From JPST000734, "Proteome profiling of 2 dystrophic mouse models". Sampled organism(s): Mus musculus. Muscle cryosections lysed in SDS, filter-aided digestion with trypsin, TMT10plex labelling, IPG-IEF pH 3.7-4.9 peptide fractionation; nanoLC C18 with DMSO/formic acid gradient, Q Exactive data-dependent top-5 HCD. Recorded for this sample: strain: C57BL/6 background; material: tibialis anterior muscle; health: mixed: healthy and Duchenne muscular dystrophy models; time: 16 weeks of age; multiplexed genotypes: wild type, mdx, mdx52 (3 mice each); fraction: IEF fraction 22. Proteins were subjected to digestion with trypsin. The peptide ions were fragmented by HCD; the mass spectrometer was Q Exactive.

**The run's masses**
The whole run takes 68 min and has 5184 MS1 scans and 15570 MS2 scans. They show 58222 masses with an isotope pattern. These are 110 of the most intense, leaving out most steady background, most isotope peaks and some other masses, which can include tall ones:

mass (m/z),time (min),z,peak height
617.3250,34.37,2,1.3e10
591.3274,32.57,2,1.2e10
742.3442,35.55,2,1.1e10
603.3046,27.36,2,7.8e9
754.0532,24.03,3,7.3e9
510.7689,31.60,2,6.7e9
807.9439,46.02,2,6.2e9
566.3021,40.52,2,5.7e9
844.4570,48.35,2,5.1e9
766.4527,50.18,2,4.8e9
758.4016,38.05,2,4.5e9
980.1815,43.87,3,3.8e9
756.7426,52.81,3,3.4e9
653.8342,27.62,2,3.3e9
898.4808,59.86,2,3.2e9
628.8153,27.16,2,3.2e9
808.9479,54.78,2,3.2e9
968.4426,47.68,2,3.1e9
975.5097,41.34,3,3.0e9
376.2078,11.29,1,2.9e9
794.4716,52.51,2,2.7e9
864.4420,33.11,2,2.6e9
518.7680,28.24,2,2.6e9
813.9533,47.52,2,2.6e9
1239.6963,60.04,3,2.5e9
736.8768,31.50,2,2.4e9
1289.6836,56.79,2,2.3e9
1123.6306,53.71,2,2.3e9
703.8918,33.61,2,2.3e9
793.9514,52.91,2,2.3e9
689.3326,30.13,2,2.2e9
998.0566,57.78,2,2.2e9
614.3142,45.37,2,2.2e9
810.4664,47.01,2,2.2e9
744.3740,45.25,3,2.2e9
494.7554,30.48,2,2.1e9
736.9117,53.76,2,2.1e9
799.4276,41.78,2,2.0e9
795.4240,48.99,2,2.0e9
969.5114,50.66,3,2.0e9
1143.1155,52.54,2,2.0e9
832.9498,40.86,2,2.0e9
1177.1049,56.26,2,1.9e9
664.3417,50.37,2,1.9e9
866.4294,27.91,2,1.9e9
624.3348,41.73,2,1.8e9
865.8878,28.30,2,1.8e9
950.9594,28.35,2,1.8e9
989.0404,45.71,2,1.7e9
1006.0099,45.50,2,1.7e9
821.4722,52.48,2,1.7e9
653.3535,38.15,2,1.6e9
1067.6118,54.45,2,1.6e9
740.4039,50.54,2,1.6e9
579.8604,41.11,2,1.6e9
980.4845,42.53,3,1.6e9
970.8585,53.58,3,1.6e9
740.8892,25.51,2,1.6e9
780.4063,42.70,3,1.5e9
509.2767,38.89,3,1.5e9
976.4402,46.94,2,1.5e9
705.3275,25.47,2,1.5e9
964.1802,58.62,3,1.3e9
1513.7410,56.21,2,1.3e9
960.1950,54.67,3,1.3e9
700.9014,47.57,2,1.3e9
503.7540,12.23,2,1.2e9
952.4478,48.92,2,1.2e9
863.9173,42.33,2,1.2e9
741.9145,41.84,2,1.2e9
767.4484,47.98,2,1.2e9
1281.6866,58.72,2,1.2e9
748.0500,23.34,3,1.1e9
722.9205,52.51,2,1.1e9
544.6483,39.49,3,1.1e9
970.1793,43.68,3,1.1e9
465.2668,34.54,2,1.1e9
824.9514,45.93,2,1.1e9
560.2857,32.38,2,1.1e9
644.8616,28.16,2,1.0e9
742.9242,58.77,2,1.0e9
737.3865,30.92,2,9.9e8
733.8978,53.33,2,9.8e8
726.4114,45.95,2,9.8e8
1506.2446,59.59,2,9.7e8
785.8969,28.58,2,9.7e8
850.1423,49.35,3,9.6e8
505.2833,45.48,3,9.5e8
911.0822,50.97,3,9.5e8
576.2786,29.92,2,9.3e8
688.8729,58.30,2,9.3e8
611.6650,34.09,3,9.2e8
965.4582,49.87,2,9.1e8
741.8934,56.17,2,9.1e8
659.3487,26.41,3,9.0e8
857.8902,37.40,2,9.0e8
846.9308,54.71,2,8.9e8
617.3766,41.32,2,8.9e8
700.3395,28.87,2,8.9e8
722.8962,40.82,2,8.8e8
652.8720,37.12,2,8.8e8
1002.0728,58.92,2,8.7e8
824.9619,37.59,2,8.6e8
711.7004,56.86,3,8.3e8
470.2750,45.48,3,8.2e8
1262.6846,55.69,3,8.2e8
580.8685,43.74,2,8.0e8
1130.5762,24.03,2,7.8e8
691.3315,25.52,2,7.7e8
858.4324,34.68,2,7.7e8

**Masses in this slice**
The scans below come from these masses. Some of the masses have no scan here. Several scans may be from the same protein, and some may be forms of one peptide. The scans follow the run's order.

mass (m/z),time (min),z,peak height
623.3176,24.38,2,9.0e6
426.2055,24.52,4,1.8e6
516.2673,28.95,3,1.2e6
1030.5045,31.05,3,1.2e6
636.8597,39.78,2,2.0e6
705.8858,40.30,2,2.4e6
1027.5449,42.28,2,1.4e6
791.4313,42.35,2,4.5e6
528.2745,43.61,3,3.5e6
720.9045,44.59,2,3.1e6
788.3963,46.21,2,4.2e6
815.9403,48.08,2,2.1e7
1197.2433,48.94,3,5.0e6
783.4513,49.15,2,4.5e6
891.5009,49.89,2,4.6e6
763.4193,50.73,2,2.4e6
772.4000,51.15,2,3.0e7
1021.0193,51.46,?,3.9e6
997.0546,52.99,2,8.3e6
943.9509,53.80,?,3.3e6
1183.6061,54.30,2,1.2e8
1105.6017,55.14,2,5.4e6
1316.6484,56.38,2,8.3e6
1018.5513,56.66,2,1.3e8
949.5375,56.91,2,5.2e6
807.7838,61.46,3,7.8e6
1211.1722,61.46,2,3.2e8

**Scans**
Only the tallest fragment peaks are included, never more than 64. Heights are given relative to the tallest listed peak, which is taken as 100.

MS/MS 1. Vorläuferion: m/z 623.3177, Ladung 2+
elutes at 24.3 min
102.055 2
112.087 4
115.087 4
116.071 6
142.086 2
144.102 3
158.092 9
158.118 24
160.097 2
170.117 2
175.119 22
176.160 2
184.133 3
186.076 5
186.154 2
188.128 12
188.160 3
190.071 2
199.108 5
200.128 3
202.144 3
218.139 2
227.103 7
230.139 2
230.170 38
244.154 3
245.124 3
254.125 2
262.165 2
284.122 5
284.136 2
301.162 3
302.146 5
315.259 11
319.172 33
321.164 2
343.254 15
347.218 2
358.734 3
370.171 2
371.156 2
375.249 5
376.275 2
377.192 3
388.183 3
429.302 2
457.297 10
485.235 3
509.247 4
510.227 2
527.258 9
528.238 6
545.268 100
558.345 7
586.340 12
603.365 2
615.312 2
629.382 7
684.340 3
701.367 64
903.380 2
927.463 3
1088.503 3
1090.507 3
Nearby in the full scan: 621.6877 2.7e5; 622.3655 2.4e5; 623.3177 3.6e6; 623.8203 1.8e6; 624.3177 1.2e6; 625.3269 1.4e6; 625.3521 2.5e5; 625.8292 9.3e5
Identified fragments: {"102.055": "imm(E)", "112.087": "imm(R-NH3)", "158.092": "y1-NH3", "175.119": "y1", "199.108": "internal PE-CO", "227.103": "internal PE", "230.170": "whole tag", "245.124": "y2-NH3", "284.122": "internal PEG", "301.162": "y3-H2O", "302.146": "y3-NH3", "315.259": "a1", "319.172": "y3", "343.254": "b1", "371.156": "internal PEGS", "429.302": "a2", "457.297": "b2", "527.258": "y5-H2O", "528.238": "y5-NH3", "545.268": "y5", "558.345": "a3", "586.340": "b3", "684.340": "b4-NH3", "701.367": "b4", "903.380": "y8", "927.463": "b6"}
Shortlist:
1. [TMT6plex]-LNEDPEGSR | almost certain, 99%
Source protein: ADP-ribose glycohydrolase OARD1 (Oard1, Q8R5F3)

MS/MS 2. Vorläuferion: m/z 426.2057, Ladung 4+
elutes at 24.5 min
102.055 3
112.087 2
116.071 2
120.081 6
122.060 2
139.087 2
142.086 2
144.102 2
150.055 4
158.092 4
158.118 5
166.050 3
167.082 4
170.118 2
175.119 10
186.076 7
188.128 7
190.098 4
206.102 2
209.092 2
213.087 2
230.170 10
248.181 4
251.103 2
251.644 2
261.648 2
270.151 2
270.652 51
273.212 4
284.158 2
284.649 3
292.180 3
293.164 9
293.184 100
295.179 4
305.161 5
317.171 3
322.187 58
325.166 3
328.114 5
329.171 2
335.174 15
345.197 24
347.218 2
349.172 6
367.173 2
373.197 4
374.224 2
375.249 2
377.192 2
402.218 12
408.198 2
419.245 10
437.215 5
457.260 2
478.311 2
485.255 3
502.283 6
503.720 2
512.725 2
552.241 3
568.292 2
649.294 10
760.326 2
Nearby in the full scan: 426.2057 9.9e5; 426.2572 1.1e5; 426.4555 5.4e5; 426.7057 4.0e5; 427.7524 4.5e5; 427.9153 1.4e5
Identified fragments: none
Shortlist: none found

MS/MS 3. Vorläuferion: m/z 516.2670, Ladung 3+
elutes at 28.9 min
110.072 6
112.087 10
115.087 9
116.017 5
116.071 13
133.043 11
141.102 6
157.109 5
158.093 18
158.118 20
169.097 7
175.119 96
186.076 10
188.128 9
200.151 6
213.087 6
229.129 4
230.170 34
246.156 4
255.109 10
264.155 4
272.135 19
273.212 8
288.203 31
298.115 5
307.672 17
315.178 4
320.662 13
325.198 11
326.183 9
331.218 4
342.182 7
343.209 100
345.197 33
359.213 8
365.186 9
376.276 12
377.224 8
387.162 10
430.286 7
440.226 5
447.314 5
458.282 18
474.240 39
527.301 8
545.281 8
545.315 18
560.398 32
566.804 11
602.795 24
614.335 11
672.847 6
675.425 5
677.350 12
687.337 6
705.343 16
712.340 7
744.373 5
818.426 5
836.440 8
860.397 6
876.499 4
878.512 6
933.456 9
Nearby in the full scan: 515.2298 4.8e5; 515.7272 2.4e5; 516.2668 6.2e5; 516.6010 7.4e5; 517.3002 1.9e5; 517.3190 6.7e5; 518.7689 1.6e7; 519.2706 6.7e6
Identified fragments: {"112.087": "imm(R-NH3)", "133.043": "imm(C(cam))", "141.102": "internal PA-CO", "157.109": "y1-H2O", "158.093": "y1-NH3", "169.097": "internal PA", "175.119": "y1", "213.087": "internal DP", "229.129": "y2-NH3", "230.170": "whole tag", "246.156": "y2", "272.135": "internal N[Deamidated]R", "307.672": "y5(2+)", "325.198": "y3-H2O", "326.183": "y3-NH3", "343.209": "y3", "345.197": "b1", "365.186": "y6(2+)", "387.162": "internal N[Deamidated]RD", "430.286": "a2", "440.226": "y4-H2O", "458.282": "b2", "474.240": "internal ISC[Carbamidomethyl]L", "527.301": "b3-H2O", "545.281": "b7(2+)", "545.315": "b3", "602.795": "b8(2+)", "614.335": "y5", "677.350": "a4", "687.337": "b4-H2O", "705.343": "b4", "712.340": "y6-NH3", "818.426": "b5", "933.456": "b6"}
Shortlist:
1. [TMT6plex]-DISC[Carbamidomethyl]LN[Deamidated]RDPAR | almost certain, 99%
Source protein: Mitochondrial import inner membrane translocase subunit TIM50 (Timm50, Q9D880)

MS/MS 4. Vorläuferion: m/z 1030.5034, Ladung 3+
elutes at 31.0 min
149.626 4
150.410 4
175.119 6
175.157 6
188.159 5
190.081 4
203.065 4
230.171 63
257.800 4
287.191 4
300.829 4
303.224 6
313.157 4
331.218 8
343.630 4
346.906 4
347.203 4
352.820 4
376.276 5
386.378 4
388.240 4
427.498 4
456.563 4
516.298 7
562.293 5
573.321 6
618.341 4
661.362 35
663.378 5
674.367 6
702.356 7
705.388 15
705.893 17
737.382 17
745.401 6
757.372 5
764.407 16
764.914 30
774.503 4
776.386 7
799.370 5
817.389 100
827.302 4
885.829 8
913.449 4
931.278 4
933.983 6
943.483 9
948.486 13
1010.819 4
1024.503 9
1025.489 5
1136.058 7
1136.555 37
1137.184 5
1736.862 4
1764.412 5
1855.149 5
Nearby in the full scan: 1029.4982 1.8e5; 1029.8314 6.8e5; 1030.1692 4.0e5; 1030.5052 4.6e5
Identified fragments: {"175.119": "y1", "230.171": "whole tag", "303.224": "a1", "331.218": "b1", "347.203": "y3", "388.240": "b2", "516.298": "b3", "562.293": "y5", "573.321": "b4", "661.362": "y6", "674.367": "a5", "702.356": "b5", "764.407": "y11(2+)", "764.914": "y11(2+) 13C", "776.386": "y7", "799.370": "b6-H2O", "817.389": "b6", "913.449": "y8", "933.983": "y14-H2O(2+)", "1136.058": "y18(2+)", "1136.555": "y18(2+) 13C"}
Shortlist:
1. [TMT6plex]-TGQGEDPSSDELDK[TMT6plex]EQHDVTNATR isolated at M+2 | almost certain, 99%
Source protein: E3 UFM1-protein ligase 1 (Ufl1, Q8CCJ3)

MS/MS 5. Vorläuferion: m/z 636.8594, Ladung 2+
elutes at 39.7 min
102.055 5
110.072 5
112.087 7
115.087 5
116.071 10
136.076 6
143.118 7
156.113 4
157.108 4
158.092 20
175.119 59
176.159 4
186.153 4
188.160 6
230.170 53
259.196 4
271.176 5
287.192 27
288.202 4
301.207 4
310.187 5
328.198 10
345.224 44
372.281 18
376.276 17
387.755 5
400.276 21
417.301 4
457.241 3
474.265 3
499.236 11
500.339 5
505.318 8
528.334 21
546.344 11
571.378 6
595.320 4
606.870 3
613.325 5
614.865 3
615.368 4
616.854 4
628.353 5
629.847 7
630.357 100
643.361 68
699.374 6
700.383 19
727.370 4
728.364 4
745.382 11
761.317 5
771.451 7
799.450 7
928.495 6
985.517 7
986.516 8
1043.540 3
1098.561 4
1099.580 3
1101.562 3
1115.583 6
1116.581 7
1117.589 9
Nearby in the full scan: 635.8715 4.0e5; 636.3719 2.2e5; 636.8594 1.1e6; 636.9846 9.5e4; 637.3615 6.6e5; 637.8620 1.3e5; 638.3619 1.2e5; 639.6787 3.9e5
Identified fragments: {"102.055": "imm(E)", "112.087": "imm(R-NH3)", "157.108": "y1-H2O", "158.092": "y1-NH3", "175.119": "y1", "230.170": "whole tag", "259.196": "a1", "271.176": "y2-NH3", "287.192": "b1", "288.202": "y2", "328.198": "y3-NH3", "345.224": "y3", "372.281": "a2", "400.276": "b2", "457.241": "y4-NH3", "474.265": "y4", "500.339": "a3", "528.334": "b3", "613.325": "y6-NH3", "615.368": "a4", "630.357": "y6", "643.361": "b4", "700.383": "b5", "727.370": "y7-H2O", "728.364": "y7-NH3", "745.382": "y7", "771.451": "a6", "799.450": "b6", "928.495": "b7", "985.517": "b8", "986.516": "b8 13C"}
Shortlist:
1. [TMT6plex]-GLQN[Deamidated]GVEGLR | almost certain, 99%
Source protein: L-2-hydroxyglutarate dehydrogenase, mitochondrial (L2hgdh, Q91YP0)

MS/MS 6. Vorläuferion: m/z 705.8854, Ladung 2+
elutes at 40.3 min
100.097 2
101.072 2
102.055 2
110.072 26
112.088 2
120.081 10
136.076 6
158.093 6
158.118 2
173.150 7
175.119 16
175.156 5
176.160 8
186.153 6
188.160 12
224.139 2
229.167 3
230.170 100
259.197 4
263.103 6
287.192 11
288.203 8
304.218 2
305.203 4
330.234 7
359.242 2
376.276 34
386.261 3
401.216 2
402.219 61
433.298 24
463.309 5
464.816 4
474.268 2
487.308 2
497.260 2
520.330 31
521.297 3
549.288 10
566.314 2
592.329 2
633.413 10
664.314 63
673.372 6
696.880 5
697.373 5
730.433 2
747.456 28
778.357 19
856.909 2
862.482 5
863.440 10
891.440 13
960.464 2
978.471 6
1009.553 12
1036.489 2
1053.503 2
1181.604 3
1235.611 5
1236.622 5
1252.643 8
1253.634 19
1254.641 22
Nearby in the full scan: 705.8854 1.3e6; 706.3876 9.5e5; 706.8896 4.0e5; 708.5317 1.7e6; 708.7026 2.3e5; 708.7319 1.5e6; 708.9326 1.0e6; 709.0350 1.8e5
Identified fragments: {"120.081": "imm(F)", "230.170": "whole tag", "259.197": "a1", "263.103": "internal DF", "287.192": "b1", "376.276": "y1", "402.219": "b2", "433.298": "y2", "520.330": "y3", "521.297": "a3", "549.288": "b3", "633.413": "y4", "664.314": "b4", "696.880": "p-H2O(2+)", "697.373": "p-NH3(2+)", "730.433": "y5-NH3", "747.456": "y5", "778.357": "b5", "862.482": "y6", "863.440": "a6", "891.440": "b6", "960.464": "b7-H2O", "978.471": "b7", "1009.553": "y7"}
Shortlist:
1. [TMT6plex]-GDFDNLSGK[TMT6plex] | almost certain, 99%
Source protein: DnaJ homolog subfamily C member 28 (Dnajc28, Q8VCE1)

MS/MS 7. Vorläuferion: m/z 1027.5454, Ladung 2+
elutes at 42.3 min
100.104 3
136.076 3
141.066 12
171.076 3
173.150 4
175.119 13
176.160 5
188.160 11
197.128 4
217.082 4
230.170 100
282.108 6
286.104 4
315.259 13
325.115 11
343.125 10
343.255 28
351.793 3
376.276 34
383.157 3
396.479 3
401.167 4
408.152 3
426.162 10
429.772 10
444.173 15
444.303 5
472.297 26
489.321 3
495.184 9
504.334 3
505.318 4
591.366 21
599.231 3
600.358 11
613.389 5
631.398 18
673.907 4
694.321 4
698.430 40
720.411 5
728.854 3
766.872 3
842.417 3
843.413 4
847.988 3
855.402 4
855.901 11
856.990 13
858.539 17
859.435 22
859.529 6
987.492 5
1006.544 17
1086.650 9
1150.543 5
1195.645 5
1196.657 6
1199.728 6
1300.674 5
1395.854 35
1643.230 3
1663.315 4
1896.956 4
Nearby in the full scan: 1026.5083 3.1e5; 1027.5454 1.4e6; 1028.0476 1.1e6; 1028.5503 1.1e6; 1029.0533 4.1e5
Identified fragments: {"136.076": "imm(Y)", "230.170": "whole tag", "315.259": "a1", "343.255": "b1", "376.276": "y1", "444.303": "a2", "472.297": "b2", "504.334": "y2", "591.366": "y3", "600.358": "b3", "720.411": "y4", "842.417": "b6-NH3", "859.435": "b6", "987.492": "b8", "1195.645": "y9", "1196.657": "y9 13C"}
Shortlist:
1. [TMT6plex]-LEQGSDAGYLAESQK[TMT6plex] | almost certain, 99%
Source protein: Trifunctional enzyme subunit alpha, mitochondrial (Hadha, Q8BMS1)

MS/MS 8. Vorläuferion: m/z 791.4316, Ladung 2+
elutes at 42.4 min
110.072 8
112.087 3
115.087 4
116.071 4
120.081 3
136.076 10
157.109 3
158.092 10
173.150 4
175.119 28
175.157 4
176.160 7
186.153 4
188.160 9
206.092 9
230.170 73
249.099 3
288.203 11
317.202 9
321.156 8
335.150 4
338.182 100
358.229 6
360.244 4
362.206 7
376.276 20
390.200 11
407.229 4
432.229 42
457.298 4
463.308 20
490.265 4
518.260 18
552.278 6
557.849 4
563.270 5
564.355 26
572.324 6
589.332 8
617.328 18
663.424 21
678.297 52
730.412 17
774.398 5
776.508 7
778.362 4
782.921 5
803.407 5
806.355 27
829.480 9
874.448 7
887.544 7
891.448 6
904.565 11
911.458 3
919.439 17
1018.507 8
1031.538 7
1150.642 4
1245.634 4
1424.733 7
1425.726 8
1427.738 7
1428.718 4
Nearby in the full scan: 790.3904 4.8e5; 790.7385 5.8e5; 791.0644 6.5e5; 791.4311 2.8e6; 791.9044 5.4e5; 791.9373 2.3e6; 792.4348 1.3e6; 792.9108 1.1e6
Identified fragments: {"230.170": "whole tag", "317.202": "b1", "376.276": "y1", "432.229": "b2", "463.308": "y2", "563.270": "b3", "564.355": "y3", "663.424": "y4", "678.297": "b4", "776.508": "y5", "778.362": "a5", "782.921": "p-NH3(2+)", "806.355": "b5", "887.544": "y6-NH3", "891.448": "a6", "904.565": "y6", "919.439": "b6", "1018.507": "b7", "1150.642": "y8"}
Shortlist:
1. [TMT6plex]-SDMDQIVTSK[TMT6plex] | almost certain, 99%
Source protein: Protein Niban 1 (Niban1, Q3UW53)

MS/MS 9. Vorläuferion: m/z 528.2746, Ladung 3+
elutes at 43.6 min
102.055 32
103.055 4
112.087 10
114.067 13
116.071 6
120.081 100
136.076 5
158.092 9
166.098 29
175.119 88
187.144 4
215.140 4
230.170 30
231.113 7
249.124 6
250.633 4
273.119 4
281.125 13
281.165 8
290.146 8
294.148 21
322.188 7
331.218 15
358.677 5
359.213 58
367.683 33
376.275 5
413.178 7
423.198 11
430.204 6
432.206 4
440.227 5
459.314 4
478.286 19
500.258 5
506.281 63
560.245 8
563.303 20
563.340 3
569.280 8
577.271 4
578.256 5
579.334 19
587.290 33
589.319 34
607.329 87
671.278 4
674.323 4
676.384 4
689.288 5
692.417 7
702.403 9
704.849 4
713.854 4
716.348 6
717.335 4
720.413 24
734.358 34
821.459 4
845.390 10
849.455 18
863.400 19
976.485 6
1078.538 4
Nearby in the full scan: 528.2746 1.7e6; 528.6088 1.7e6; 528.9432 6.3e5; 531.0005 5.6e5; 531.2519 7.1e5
Identified fragments: {"102.055": "imm(E)", "112.087": "imm(R-NH3)", "120.081": "imm(F)", "158.092": "y1-NH3", "175.119": "y1", "187.144": "internal TL-CO", "215.140": "internal TL", "230.170": "whole tag", "231.113": "internal FT-H2O", "249.124": "internal FT", "331.218": "a1", "359.213": "b1", "432.206": "y6(2+)", "478.286": "a2", "506.281": "b2", "579.334": "a3", "589.319": "b3-H2O", "607.329": "b3", "692.417": "a4", "702.403": "b4-H2O", "704.849": "b9(2+)", "720.413": "b4", "863.400": "y6", "976.485": "y7"}
Shortlist:
1. [TMT6plex]-EFTLQANM[Oxidation]K[Succinyl]R | more likely than not, 80%
2. something unlisted | less likely, 20%
Source protein: Zinc finger protein 710 (Znf710, Q3U288), if the peptide is right

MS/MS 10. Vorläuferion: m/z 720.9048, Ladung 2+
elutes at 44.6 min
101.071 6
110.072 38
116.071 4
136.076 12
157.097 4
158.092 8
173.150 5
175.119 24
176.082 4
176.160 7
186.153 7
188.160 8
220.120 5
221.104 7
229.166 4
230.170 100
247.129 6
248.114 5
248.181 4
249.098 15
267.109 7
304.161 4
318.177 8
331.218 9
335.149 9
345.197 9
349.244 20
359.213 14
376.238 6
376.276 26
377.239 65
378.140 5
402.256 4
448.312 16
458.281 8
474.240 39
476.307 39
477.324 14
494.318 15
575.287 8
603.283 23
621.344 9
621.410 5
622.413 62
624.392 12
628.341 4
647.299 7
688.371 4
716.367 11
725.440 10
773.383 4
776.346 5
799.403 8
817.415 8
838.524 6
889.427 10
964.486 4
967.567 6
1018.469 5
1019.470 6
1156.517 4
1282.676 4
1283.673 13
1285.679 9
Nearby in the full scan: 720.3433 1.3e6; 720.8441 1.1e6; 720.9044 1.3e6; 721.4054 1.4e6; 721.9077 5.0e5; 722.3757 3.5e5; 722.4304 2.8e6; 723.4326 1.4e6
Identified fragments: {"230.170": "whole tag", "331.218": "a1", "359.213": "b1", "376.276": "y1", "474.240": "b2", "477.324": "y2", "575.287": "a3", "603.283": "b3", "624.392": "y3", "688.371": "a4", "716.367": "b4", "725.440": "y4", "799.403": "b5-H2O", "817.415": "b5", "838.524": "y5", "964.486": "b6", "967.567": "y6"}
Shortlist:
1. [TMT6plex]-EDELTFTK[TMT6plex] | almost certain, 99%
Source protein: 1-phosphatidylinositol 4,5-bisphosphate phosphodiesterase gamma-1 (Plcg1, Q62077)

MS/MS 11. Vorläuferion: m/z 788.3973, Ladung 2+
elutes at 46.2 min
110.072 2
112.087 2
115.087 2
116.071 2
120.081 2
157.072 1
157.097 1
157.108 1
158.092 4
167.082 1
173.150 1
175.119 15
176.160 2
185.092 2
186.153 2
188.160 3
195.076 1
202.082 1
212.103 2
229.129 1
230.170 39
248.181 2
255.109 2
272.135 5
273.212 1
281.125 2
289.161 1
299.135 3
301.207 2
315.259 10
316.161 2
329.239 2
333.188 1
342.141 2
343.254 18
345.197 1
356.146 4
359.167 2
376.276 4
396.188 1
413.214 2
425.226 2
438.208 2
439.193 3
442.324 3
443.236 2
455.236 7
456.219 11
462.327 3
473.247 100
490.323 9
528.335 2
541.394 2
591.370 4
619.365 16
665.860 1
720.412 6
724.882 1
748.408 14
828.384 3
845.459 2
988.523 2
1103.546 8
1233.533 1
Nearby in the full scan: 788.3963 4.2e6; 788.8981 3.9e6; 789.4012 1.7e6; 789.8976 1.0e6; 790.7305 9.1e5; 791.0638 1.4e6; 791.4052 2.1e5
Identified fragments: {"112.087": "imm(R-NH3)", "120.081": "imm(F)", "157.097": "internal PS-CO", "157.108": "y1-H2O", "158.092": "y1-NH3", "167.082": "internal PS-H2O", "175.119": "y1", "185.092": "internal PS", "202.082": "internal SN", "230.170": "whole tag", "272.135": "y2-NH3", "281.125": "internal PSN-H2O", "289.161": "y2", "299.135": "internal PSN", "315.259": "a1", "343.254": "b1", "356.146": "internal EEP", "359.167": "y3-NH3", "455.236": "y4-H2O", "456.219": "y4-NH3", "462.327": "a2", "473.247": "y4", "490.323": "b2", "591.370": "a3", "619.365": "b3", "720.412": "a4", "748.408": "b4", "828.384": "y7", "845.459": "b5", "988.523": "b6", "1103.546": "b7", "1233.533": "y10"}
Shortlist:
1. [TMT6plex]-LFEEPE[Methyl]DPSNR | highly likely, 90%
Source protein: Serine/threonine-protein phosphatase 2A 55 kDa regulatory subunit B alpha isoform (Ppp2r2a, Q6P1F6) (or a close relative)

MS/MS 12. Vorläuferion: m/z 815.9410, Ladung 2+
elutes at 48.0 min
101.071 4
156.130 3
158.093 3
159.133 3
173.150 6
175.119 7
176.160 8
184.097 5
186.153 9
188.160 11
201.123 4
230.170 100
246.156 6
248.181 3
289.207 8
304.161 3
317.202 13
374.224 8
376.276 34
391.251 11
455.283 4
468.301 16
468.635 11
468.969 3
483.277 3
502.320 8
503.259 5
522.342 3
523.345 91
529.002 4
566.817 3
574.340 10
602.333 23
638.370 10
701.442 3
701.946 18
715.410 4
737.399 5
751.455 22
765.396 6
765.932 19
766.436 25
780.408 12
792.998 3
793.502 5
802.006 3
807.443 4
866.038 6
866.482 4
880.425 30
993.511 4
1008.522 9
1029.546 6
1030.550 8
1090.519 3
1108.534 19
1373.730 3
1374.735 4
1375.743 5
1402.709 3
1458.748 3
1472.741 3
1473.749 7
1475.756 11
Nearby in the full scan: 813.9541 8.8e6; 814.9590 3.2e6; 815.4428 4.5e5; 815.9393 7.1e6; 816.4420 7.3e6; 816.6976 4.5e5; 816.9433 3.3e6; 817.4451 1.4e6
Identified fragments: {"230.170": "whole tag", "289.207": "a1", "317.202": "b1", "374.224": "b2", "376.276": "y1", "523.345": "y2", "574.340": "a3", "602.333": "b3", "638.370": "y3", "737.399": "a4", "751.455": "y4", "765.396": "b4", "866.482": "y5", "880.425": "b5", "993.511": "b6", "1029.546": "y6", "1090.519": "b7-H2O", "1108.534": "b7"}
Shortlist:
1. [TMT6plex]-SGK[Succinyl]YDLDFK[TMT6plex] | highly likely, 90%
Source protein: Alpha-enolase (Eno1, P17182)

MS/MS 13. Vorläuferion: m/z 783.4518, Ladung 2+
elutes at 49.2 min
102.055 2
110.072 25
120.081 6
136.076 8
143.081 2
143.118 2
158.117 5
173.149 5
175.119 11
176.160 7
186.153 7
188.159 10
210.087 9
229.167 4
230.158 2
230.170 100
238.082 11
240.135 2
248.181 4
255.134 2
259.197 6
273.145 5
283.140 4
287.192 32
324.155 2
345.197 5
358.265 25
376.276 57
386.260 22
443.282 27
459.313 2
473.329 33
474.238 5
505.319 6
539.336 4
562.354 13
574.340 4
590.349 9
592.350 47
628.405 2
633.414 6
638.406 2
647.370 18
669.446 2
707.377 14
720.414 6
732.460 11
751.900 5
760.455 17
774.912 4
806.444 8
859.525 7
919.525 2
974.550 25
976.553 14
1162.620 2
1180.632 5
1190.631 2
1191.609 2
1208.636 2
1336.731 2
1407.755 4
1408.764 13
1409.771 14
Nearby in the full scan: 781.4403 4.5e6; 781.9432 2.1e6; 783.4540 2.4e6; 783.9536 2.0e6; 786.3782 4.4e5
Identified fragments: {"102.055": "imm(E)", "120.081": "imm(F)", "230.170": "whole tag", "259.197": "a1", "287.192": "b1", "358.265": "a2", "376.276": "y1", "386.260": "b2", "443.282": "b3", "505.319": "y2", "562.354": "a4", "574.340": "y3-H2O", "590.349": "b4", "592.350": "y3", "647.370": "b5", "707.377": "y4", "732.460": "a6", "760.455": "b6", "806.444": "y5", "859.525": "b7", "919.525": "y6", "974.550": "b8", "976.553": "y7", "1162.620": "y9-H2O", "1180.632": "y9", "1190.631": "b10"}
Shortlist:
1. [TMT6plex]-GVGFGLVDSEK[TMT6plex] | almost certain, 99%
Source protein: Calsequestrin-1 (Casq1, O09165)

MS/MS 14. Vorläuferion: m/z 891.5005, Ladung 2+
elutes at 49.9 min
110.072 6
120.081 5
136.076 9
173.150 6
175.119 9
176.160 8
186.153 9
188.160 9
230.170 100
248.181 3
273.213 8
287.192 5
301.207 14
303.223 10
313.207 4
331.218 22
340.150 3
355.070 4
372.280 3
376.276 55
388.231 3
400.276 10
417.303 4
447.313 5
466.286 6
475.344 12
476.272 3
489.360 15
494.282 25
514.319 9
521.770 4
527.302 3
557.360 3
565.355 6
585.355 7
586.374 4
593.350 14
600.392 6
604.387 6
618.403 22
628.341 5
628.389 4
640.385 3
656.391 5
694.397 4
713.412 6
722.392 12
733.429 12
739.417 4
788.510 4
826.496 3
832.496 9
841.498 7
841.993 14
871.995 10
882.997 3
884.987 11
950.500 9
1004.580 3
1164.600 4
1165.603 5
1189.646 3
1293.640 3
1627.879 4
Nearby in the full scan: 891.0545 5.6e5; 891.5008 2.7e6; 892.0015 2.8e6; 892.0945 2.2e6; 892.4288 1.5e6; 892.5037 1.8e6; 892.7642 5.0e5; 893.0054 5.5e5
Identified fragments: {"136.076": "imm(Y)", "230.170": "whole tag", "303.223": "a1", "331.218": "b1", "376.276": "y1", "466.286": "a2", "476.272": "b2-H2O", "489.360": "y2", "494.282": "b2", "565.355": "a3", "593.350": "b3", "600.392": "y3-H2O", "618.403": "y3", "694.397": "a4", "722.392": "b4", "733.429": "y4", "832.496": "y5", "950.500": "b5", "1164.600": "b7", "1165.603": "b7 13C", "1189.646": "y7", "1293.640": "b8"}
Shortlist:
1. [TMT6plex]-TYVEK[Succinyl]VDELK[TMT6plex] | highly likely, 90%
Source protein: Acyl-CoA-binding protein (Dbi, P31786)

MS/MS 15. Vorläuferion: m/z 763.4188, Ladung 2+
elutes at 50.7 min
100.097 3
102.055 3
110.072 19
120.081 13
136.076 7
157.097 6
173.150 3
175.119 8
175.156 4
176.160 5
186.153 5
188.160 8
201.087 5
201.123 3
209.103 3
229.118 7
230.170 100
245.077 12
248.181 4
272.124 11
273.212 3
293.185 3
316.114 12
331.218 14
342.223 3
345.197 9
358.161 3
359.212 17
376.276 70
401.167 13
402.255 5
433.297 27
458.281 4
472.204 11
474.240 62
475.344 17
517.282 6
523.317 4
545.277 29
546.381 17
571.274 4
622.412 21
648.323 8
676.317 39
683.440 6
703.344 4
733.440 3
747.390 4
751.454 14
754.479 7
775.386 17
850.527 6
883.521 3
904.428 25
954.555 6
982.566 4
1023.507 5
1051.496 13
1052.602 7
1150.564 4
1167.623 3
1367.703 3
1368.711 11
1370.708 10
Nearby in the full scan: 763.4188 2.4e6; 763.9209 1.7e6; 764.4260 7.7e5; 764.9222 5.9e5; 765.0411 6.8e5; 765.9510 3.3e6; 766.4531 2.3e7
Identified fragments: {"102.055": "imm(E)", "120.081": "imm(F)", "201.123": "internal VE-CO", "229.118": "internal VE", "230.170": "whole tag", "331.218": "a1", "359.212": "b1", "376.276": "y1", "474.240": "b2", "475.344": "y2", "517.282": "a3", "545.277": "b3", "622.412": "y3", "648.323": "a4", "676.317": "b4", "733.440": "y4-H2O", "747.390": "a5", "751.454": "y4", "775.386": "b5", "850.527": "y5", "904.428": "b6", "1023.507": "a7", "1051.496": "b7", "1052.602": "y7", "1150.564": "b8", "1167.623": "y8"}
Shortlist:
1. [TMT6plex]-EDAMVEFVK[TMT6plex] | almost certain, 99%
Source protein: Golgi resident protein GCP60 (Acbd3, Q8BMP6)

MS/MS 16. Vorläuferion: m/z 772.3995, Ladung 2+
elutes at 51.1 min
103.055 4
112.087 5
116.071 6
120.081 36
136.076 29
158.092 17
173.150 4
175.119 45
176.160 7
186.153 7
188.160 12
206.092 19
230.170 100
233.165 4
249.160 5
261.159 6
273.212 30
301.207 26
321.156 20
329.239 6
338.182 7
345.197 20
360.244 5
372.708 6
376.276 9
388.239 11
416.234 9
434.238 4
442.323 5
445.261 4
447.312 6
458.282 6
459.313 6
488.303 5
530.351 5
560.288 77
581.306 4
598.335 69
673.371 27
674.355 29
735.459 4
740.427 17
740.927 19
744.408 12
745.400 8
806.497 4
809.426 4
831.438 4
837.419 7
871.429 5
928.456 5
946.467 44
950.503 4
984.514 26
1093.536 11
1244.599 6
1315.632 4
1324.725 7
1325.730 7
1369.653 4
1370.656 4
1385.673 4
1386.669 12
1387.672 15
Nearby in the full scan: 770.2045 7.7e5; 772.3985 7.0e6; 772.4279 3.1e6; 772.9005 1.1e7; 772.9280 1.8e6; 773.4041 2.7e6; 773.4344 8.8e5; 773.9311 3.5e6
Identified fragments: {"112.087": "imm(R-NH3)", "120.081": "imm(F)", "136.076": "imm(Y)", "158.092": "y1-NH3", "175.119": "y1", "230.170": "whole tag", "233.165": "internal FL-CO", "261.159": "internal FL", "273.212": "a1", "301.207": "b1", "321.156": "y2-NH3", "338.182": "y2", "360.244": "a2", "388.239": "b2", "434.238": "y3-NH3", "445.261": "b3", "560.288": "b4", "581.306": "y4-NH3", "598.335": "y4", "673.371": "b5", "744.408": "b6", "831.438": "b7", "871.429": "y7", "928.456": "b8-H2O", "946.467": "b8", "984.514": "y8", "1093.536": "b9"}
Shortlist:
1. [TMT6plex]-ASGDIASDFLYR | almost certain, 99%
Source protein: Nebulin-related-anchoring protein (Nrap, Q80XB4)

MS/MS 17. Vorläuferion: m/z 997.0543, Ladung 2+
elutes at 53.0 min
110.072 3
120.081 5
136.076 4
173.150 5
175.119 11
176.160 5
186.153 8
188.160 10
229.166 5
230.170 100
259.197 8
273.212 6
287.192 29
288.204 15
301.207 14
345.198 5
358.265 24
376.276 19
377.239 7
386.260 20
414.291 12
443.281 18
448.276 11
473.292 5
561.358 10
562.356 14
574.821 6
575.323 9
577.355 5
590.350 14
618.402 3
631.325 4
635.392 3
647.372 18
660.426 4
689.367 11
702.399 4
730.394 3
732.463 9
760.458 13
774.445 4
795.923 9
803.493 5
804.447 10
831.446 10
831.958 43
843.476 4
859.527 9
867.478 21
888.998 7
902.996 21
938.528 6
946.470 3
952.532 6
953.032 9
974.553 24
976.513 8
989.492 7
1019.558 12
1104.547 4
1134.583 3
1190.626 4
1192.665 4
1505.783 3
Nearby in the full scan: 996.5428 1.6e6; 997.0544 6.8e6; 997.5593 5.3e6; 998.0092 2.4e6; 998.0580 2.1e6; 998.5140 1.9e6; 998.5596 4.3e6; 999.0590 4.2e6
Compared with scan 13, the neutral mass is about 427.20 Da heavier. Shared peaks include scan 13's b2, b3, b4, b5, b6, b7, b8 and b10. Moved by the same mass: scan 13's y3 to 1019.558 (y8 here), y4 to 1134.583 (y9 here).
Identified fragments: {"120.081": "imm(F)", "230.170": "whole tag", "259.197": "a1", "287.192": "b1", "358.265": "a2", "386.260": "b2", "443.281": "b3", "473.292": "internal K[TMT6plex]D", "562.356": "a4", "590.350": "b4", "647.372": "b5", "689.367": "internal DSEK[TMT6plex]", "732.463": "a6", "760.458": "b6", "774.445": "b11(2+)", "831.958": "b12(2+)", "859.527": "b7", "867.478": "b13(2+)", "902.996": "b14(2+)", "952.532": "b15(2+)", "953.032": "b15(2+) 13C", "974.553": "b8", "1019.558": "y8", "1134.583": "y9", "1190.626": "b10"}
Shortlist:
1. [TMT6plex]-GVGFGLVDSEK[TMT6plex]DAAVA | almost certain, 99%
Source protein: Calsequestrin-1 (Casq1, O09165)

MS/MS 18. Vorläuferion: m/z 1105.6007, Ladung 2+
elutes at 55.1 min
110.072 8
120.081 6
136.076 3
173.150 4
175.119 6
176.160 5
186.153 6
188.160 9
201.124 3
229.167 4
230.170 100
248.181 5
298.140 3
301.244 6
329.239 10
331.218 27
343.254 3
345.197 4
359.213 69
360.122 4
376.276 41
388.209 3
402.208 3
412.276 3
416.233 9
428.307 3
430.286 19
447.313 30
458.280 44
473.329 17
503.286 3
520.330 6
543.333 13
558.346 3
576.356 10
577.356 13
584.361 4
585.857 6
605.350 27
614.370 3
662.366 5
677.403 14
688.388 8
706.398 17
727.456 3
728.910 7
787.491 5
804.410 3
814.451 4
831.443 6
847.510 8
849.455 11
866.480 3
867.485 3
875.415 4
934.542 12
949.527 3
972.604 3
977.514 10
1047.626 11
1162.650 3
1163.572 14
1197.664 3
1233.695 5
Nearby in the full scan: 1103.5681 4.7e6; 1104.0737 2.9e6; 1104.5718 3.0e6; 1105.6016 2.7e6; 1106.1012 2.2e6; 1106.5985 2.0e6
Identified fragments: {"120.081": "imm(F)", "201.124": "internal LS", "230.170": "whole tag", "331.218": "a1", "359.213": "b1", "376.276": "y1", "430.286": "a2", "447.313": "y2", "458.280": "b2", "558.346": "y3-H2O", "576.356": "y3", "577.356": "a3", "605.350": "b3", "677.403": "y4", "688.388": "b4-H2O", "706.398": "b4", "831.443": "b5-H2O", "847.510": "y6", "849.455": "b5", "934.542": "y7", "977.514": "b6", "1047.626": "y8", "1162.650": "y9", "1163.572": "b8", "1233.695": "y10"}
Shortlist:
1. [TMT6plex]-EVFTE[Methyl]QADLSGITEAK[TMT6plex] | highly likely, 90%
Source protein: Serine (or cysteine) peptidase inhibitor, clade A, member 3K (Serpina3k, A0A0R4J0I1)

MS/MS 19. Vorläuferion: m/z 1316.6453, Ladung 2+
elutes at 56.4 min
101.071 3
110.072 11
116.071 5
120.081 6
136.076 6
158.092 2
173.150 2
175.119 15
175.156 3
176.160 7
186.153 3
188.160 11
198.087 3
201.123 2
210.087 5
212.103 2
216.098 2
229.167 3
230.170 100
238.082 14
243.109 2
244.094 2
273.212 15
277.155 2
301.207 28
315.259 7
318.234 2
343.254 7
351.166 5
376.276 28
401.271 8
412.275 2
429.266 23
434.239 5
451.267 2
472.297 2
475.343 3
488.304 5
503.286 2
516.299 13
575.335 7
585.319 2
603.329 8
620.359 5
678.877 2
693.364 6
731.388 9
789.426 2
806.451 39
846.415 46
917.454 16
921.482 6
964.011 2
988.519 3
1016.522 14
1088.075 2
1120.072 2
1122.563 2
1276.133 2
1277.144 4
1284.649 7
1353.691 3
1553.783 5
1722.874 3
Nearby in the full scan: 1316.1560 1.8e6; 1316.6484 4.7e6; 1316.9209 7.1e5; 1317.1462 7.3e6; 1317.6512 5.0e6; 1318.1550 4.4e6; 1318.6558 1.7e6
Identified fragments: {"101.071": "imm(Q)", "120.081": "imm(F)", "136.076": "imm(Y)", "158.092": "y1-NH3", "175.119": "y1", "198.087": "internal QS-H2O", "216.098": "internal QS", "230.170": "whole tag", "243.109": "internal GGQ", "244.094": "internal QD", "273.212": "a1", "277.155": "internal YL", "301.207": "b1", "401.271": "a2", "429.266": "b2", "434.239": "y3-NH3", "451.267": "y3", "488.304": "a3", "516.299": "b3", "575.335": "a4", "585.319": "b4-H2O", "603.329": "b4", "693.364": "y6", "731.388": "b5", "789.426": "y7-NH3", "806.451": "y7", "846.415": "b6", "917.454": "b7", "921.482": "y8", "1016.522": "b8", "1284.649": "p-CH4SO(2+)", "1722.874": "y16-CH4SO"}
Shortlist:
1. [TMT6plex]-AQSSQDAVSSM[Oxidation]NLFDLGGQYLR | almost certain, 99%
Source protein: Poly(U)-binding-splicing factor PUF60 (Puf60, Q3UEB3)

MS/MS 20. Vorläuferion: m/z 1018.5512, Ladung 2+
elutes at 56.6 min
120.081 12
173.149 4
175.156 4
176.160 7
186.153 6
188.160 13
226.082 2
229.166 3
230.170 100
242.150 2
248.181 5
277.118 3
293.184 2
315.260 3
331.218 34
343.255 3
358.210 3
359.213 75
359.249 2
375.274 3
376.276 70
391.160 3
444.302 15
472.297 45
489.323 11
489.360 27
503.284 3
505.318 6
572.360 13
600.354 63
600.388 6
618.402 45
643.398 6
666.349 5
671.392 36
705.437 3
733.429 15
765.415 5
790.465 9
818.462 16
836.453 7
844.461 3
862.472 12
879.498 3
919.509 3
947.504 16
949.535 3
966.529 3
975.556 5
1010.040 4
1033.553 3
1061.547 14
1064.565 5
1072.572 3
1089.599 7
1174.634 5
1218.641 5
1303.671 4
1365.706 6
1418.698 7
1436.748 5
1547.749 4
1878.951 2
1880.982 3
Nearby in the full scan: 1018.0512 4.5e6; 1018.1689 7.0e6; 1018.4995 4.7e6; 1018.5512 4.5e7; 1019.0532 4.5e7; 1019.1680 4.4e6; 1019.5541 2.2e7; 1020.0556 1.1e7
Identified fragments: {"120.081": "imm(F)", "230.170": "whole tag", "242.150": "internal LQ", "277.118": "internal FE", "331.218": "a1", "359.213": "b1", "359.249": "y1-NH3", "376.276": "y1", "391.160": "internal FEN", "444.302": "a2", "472.297": "b2", "489.360": "y2", "572.360": "a3", "600.354": "b3", "600.388": "y3-H2O", "618.402": "y3", "643.398": "a4", "671.392": "b4", "733.429": "y4", "790.465": "a5", "818.462": "b5", "844.461": "y5-H2O", "862.472": "y5", "919.509": "a6", "947.504": "b6", "975.556": "y6", "1010.040": "p-NH3(2+)", "1033.553": "a7", "1061.547": "b7", "1072.572": "y7-NH3", "1089.599": "y7", "1174.634": "b8", "1218.641": "y8", "1303.671": "b9", "1365.706": "y9", "1418.698": "b10", "1436.748": "y10", "1547.749": "b11"}
Shortlist:
1. [TMT6plex]-ELQAFENIEDEIK[TMT6plex] | almost certain, 99%
Source protein: Calsequestrin-1 (Casq1, O09165)

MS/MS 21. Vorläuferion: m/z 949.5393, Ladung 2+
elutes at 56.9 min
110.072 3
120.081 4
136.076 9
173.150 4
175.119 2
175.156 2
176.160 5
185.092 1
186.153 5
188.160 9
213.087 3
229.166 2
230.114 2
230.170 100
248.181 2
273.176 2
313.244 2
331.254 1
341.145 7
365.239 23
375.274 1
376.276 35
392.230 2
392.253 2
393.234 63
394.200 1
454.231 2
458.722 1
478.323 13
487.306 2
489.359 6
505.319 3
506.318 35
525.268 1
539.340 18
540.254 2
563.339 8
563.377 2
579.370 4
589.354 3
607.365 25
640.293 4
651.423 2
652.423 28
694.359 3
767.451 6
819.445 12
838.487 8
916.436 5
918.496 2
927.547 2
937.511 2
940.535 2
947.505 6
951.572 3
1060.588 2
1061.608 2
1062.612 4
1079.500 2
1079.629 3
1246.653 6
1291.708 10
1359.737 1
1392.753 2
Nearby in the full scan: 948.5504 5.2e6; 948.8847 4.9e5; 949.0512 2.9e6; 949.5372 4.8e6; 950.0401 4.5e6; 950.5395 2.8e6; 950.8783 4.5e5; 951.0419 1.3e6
Identified fragments: {"136.076": "imm(Y)", "185.092": "internal PD-CO", "213.087": "internal PD", "230.170": "whole tag", "341.145": "internal PDQ", "365.239": "a1", "376.276": "y1", "393.234": "b1", "454.231": "internal PDQL", "478.323": "a2", "506.318": "b2", "525.268": "internal PDQLA", "539.340": "y2", "579.370": "a3", "589.354": "b3-H2O", "607.365": "b3", "640.293": "internal PDQLAD", "652.423": "y3", "767.451": "y4", "819.445": "b5", "838.487": "y5", "940.535": "p-H2O(2+)", "947.505": "b6", "951.572": "y6", "1060.588": "b7", "1062.612": "y7-NH3", "1079.629": "y7", "1246.653": "b9", "1291.708": "y9", "1359.737": "b10", "1392.753": "y10"}
Shortlist:
1. [TMT6plex]-YITPDQLADLYK[TMT6plex] | almost certain, 99%
Source protein: Alpha-enolase (Eno1, P17182)

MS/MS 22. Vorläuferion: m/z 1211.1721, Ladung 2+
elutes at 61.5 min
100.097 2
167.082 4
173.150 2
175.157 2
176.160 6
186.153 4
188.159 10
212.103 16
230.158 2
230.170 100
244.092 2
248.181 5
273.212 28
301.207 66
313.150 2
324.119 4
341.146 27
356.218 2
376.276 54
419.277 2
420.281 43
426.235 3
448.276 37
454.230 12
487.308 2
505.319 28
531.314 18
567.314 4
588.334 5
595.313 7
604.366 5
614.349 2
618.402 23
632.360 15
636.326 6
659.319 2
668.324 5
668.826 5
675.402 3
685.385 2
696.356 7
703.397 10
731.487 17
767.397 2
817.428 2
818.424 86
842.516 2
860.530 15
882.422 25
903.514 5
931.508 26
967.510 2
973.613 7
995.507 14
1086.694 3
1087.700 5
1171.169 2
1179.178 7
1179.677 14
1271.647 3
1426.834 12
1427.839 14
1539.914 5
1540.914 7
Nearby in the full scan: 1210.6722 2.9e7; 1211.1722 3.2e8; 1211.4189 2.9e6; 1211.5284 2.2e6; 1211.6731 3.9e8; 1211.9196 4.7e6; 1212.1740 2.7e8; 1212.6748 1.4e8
Identified fragments: {"212.103": "internal PN", "230.170": "whole tag", "244.092": "internal NE", "273.212": "a1", "301.207": "b1", "341.146": "internal PNE", "356.218": "internal ELI", "376.276": "y1", "420.281": "a2", "448.276": "b2", "454.230": "internal LPNE", "487.308": "y2-H2O", "505.319": "y2", "531.314": "b3-CH4SO", "567.314": "a3", "595.313": "b3", "618.402": "y3", "632.360": "b4-CH4SO", "696.356": "b4", "703.397": "b5-CH4SO", "731.487": "y4", "767.397": "b5", "818.424": "b6-CH4SO", "842.516": "y5-H2O", "860.530": "y5", "882.422": "b6", "931.508": "b7-CH4SO", "967.510": "a7", "973.613": "y6", "995.507": "b7", "1086.694": "y7", "1087.700": "y7 13C", "1179.178": "p-CH4SO(2+)", "1179.677": "p-CH4SO(2+) 13C", "1271.647": "b10-CH4SO", "1426.834": "y10", "1427.839": "y10 13C", "1539.914": "y11", "1540.914": "y11 13C"}
Shortlist:
1. [TMT6plex]-AFM[Oxidation]TADLPNELIELLEK[TMT6plex] | almost certain, 99%
Source protein: Clathrin heavy chain 1 (Cltc, Q68FD5)

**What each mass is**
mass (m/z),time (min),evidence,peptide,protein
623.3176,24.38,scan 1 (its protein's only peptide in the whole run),[TMT6plex]-LNEDPEGSR,Oard1 (rests on one peptide)
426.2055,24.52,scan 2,unknown,-
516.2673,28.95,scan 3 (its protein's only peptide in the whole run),[TMT6plex]-DISC[Carbamidomethyl]LN[Deamidated]RDPAR,Timm50 (rests on one peptide)
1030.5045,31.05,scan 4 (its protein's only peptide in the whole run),[TMT6plex]-TGQGEDPSSDELDK[TMT6plex]EQHDVTNATR isolated at M+2,Ufl1 (rests on one peptide)
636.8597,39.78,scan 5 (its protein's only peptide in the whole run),[TMT6plex]-GLQN[Deamidated]GVEGLR,L2hgdh (rests on one peptide)
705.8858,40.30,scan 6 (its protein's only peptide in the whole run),[TMT6plex]-GDFDNLSGK[TMT6plex],Dnajc28 (rests on one peptide)
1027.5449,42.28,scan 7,[TMT6plex]-LEQGSDAGYLAESQK[TMT6plex],Hadha
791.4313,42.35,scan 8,[TMT6plex]-SDMDQIVTSK[TMT6plex],Niban1
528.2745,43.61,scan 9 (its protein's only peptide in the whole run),[TMT6plex]-EFTLQANM[Oxidation]K[Succinyl]R (uncertain),"Znf710, if the peptide is right (rests on one peptide)"
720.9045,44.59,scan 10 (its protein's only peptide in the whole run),[TMT6plex]-EDELTFTK[TMT6plex],Plcg1 (rests on one peptide)
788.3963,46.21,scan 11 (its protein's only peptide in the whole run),[TMT6plex]-LFEEPE[Methyl]DPSNR,Ppp2r2a (or a close relative) (rests on one peptide)
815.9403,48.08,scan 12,[TMT6plex]-SGK[Succinyl]YDLDFK[TMT6plex],Eno1
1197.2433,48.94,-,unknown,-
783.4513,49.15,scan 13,[TMT6plex]-GVGFGLVDSEK[TMT6plex],Casq1
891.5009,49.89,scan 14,[TMT6plex]-TYVEK[Succinyl]VDELK[TMT6plex],Dbi
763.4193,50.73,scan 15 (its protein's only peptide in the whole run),[TMT6plex]-EDAMVEFVK[TMT6plex],Acbd3 (rests on one peptide)
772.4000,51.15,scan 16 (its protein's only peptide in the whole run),[TMT6plex]-ASGDIASDFLYR,Nrap (rests on one peptide)
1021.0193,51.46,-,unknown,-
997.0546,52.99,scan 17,[TMT6plex]-GVGFGLVDSEK[TMT6plex]DAAVA,Casq1
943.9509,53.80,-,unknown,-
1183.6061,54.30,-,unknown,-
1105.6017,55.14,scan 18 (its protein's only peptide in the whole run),[TMT6plex]-EVFTE[Methyl]QADLSGITEAK[TMT6plex],Serpina3k (rests on one peptide)
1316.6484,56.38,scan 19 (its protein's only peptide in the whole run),[TMT6plex]-AQSSQDAVSSM[Oxidation]NLFDLGGQYLR,Puf60 (rests on one peptide)
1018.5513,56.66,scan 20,[TMT6plex]-ELQAFENIEDEIK[TMT6plex],Casq1
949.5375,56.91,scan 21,[TMT6plex]-YITPDQLADLYK[TMT6plex],Eno1
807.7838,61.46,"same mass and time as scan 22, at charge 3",[TMT6plex]-AFM[Oxidation]TADLPNELIELLEK[TMT6plex],Cltc
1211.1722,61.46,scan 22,[TMT6plex]-AFM[Oxidation]TADLPNELIELLEK[TMT6plex],Cltc

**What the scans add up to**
- Scans 12 and 21: 2 peptides of Alpha-enolase (Eno1, P17182). These scans cover residues 254-262 and 270-281 of its 434 residues.
- Scans 13, 17 and 20: 3 peptides of Calsequestrin-1 (Casq1, O09165). These scans cover residues 103-118 and 169-181 of its 405 residues.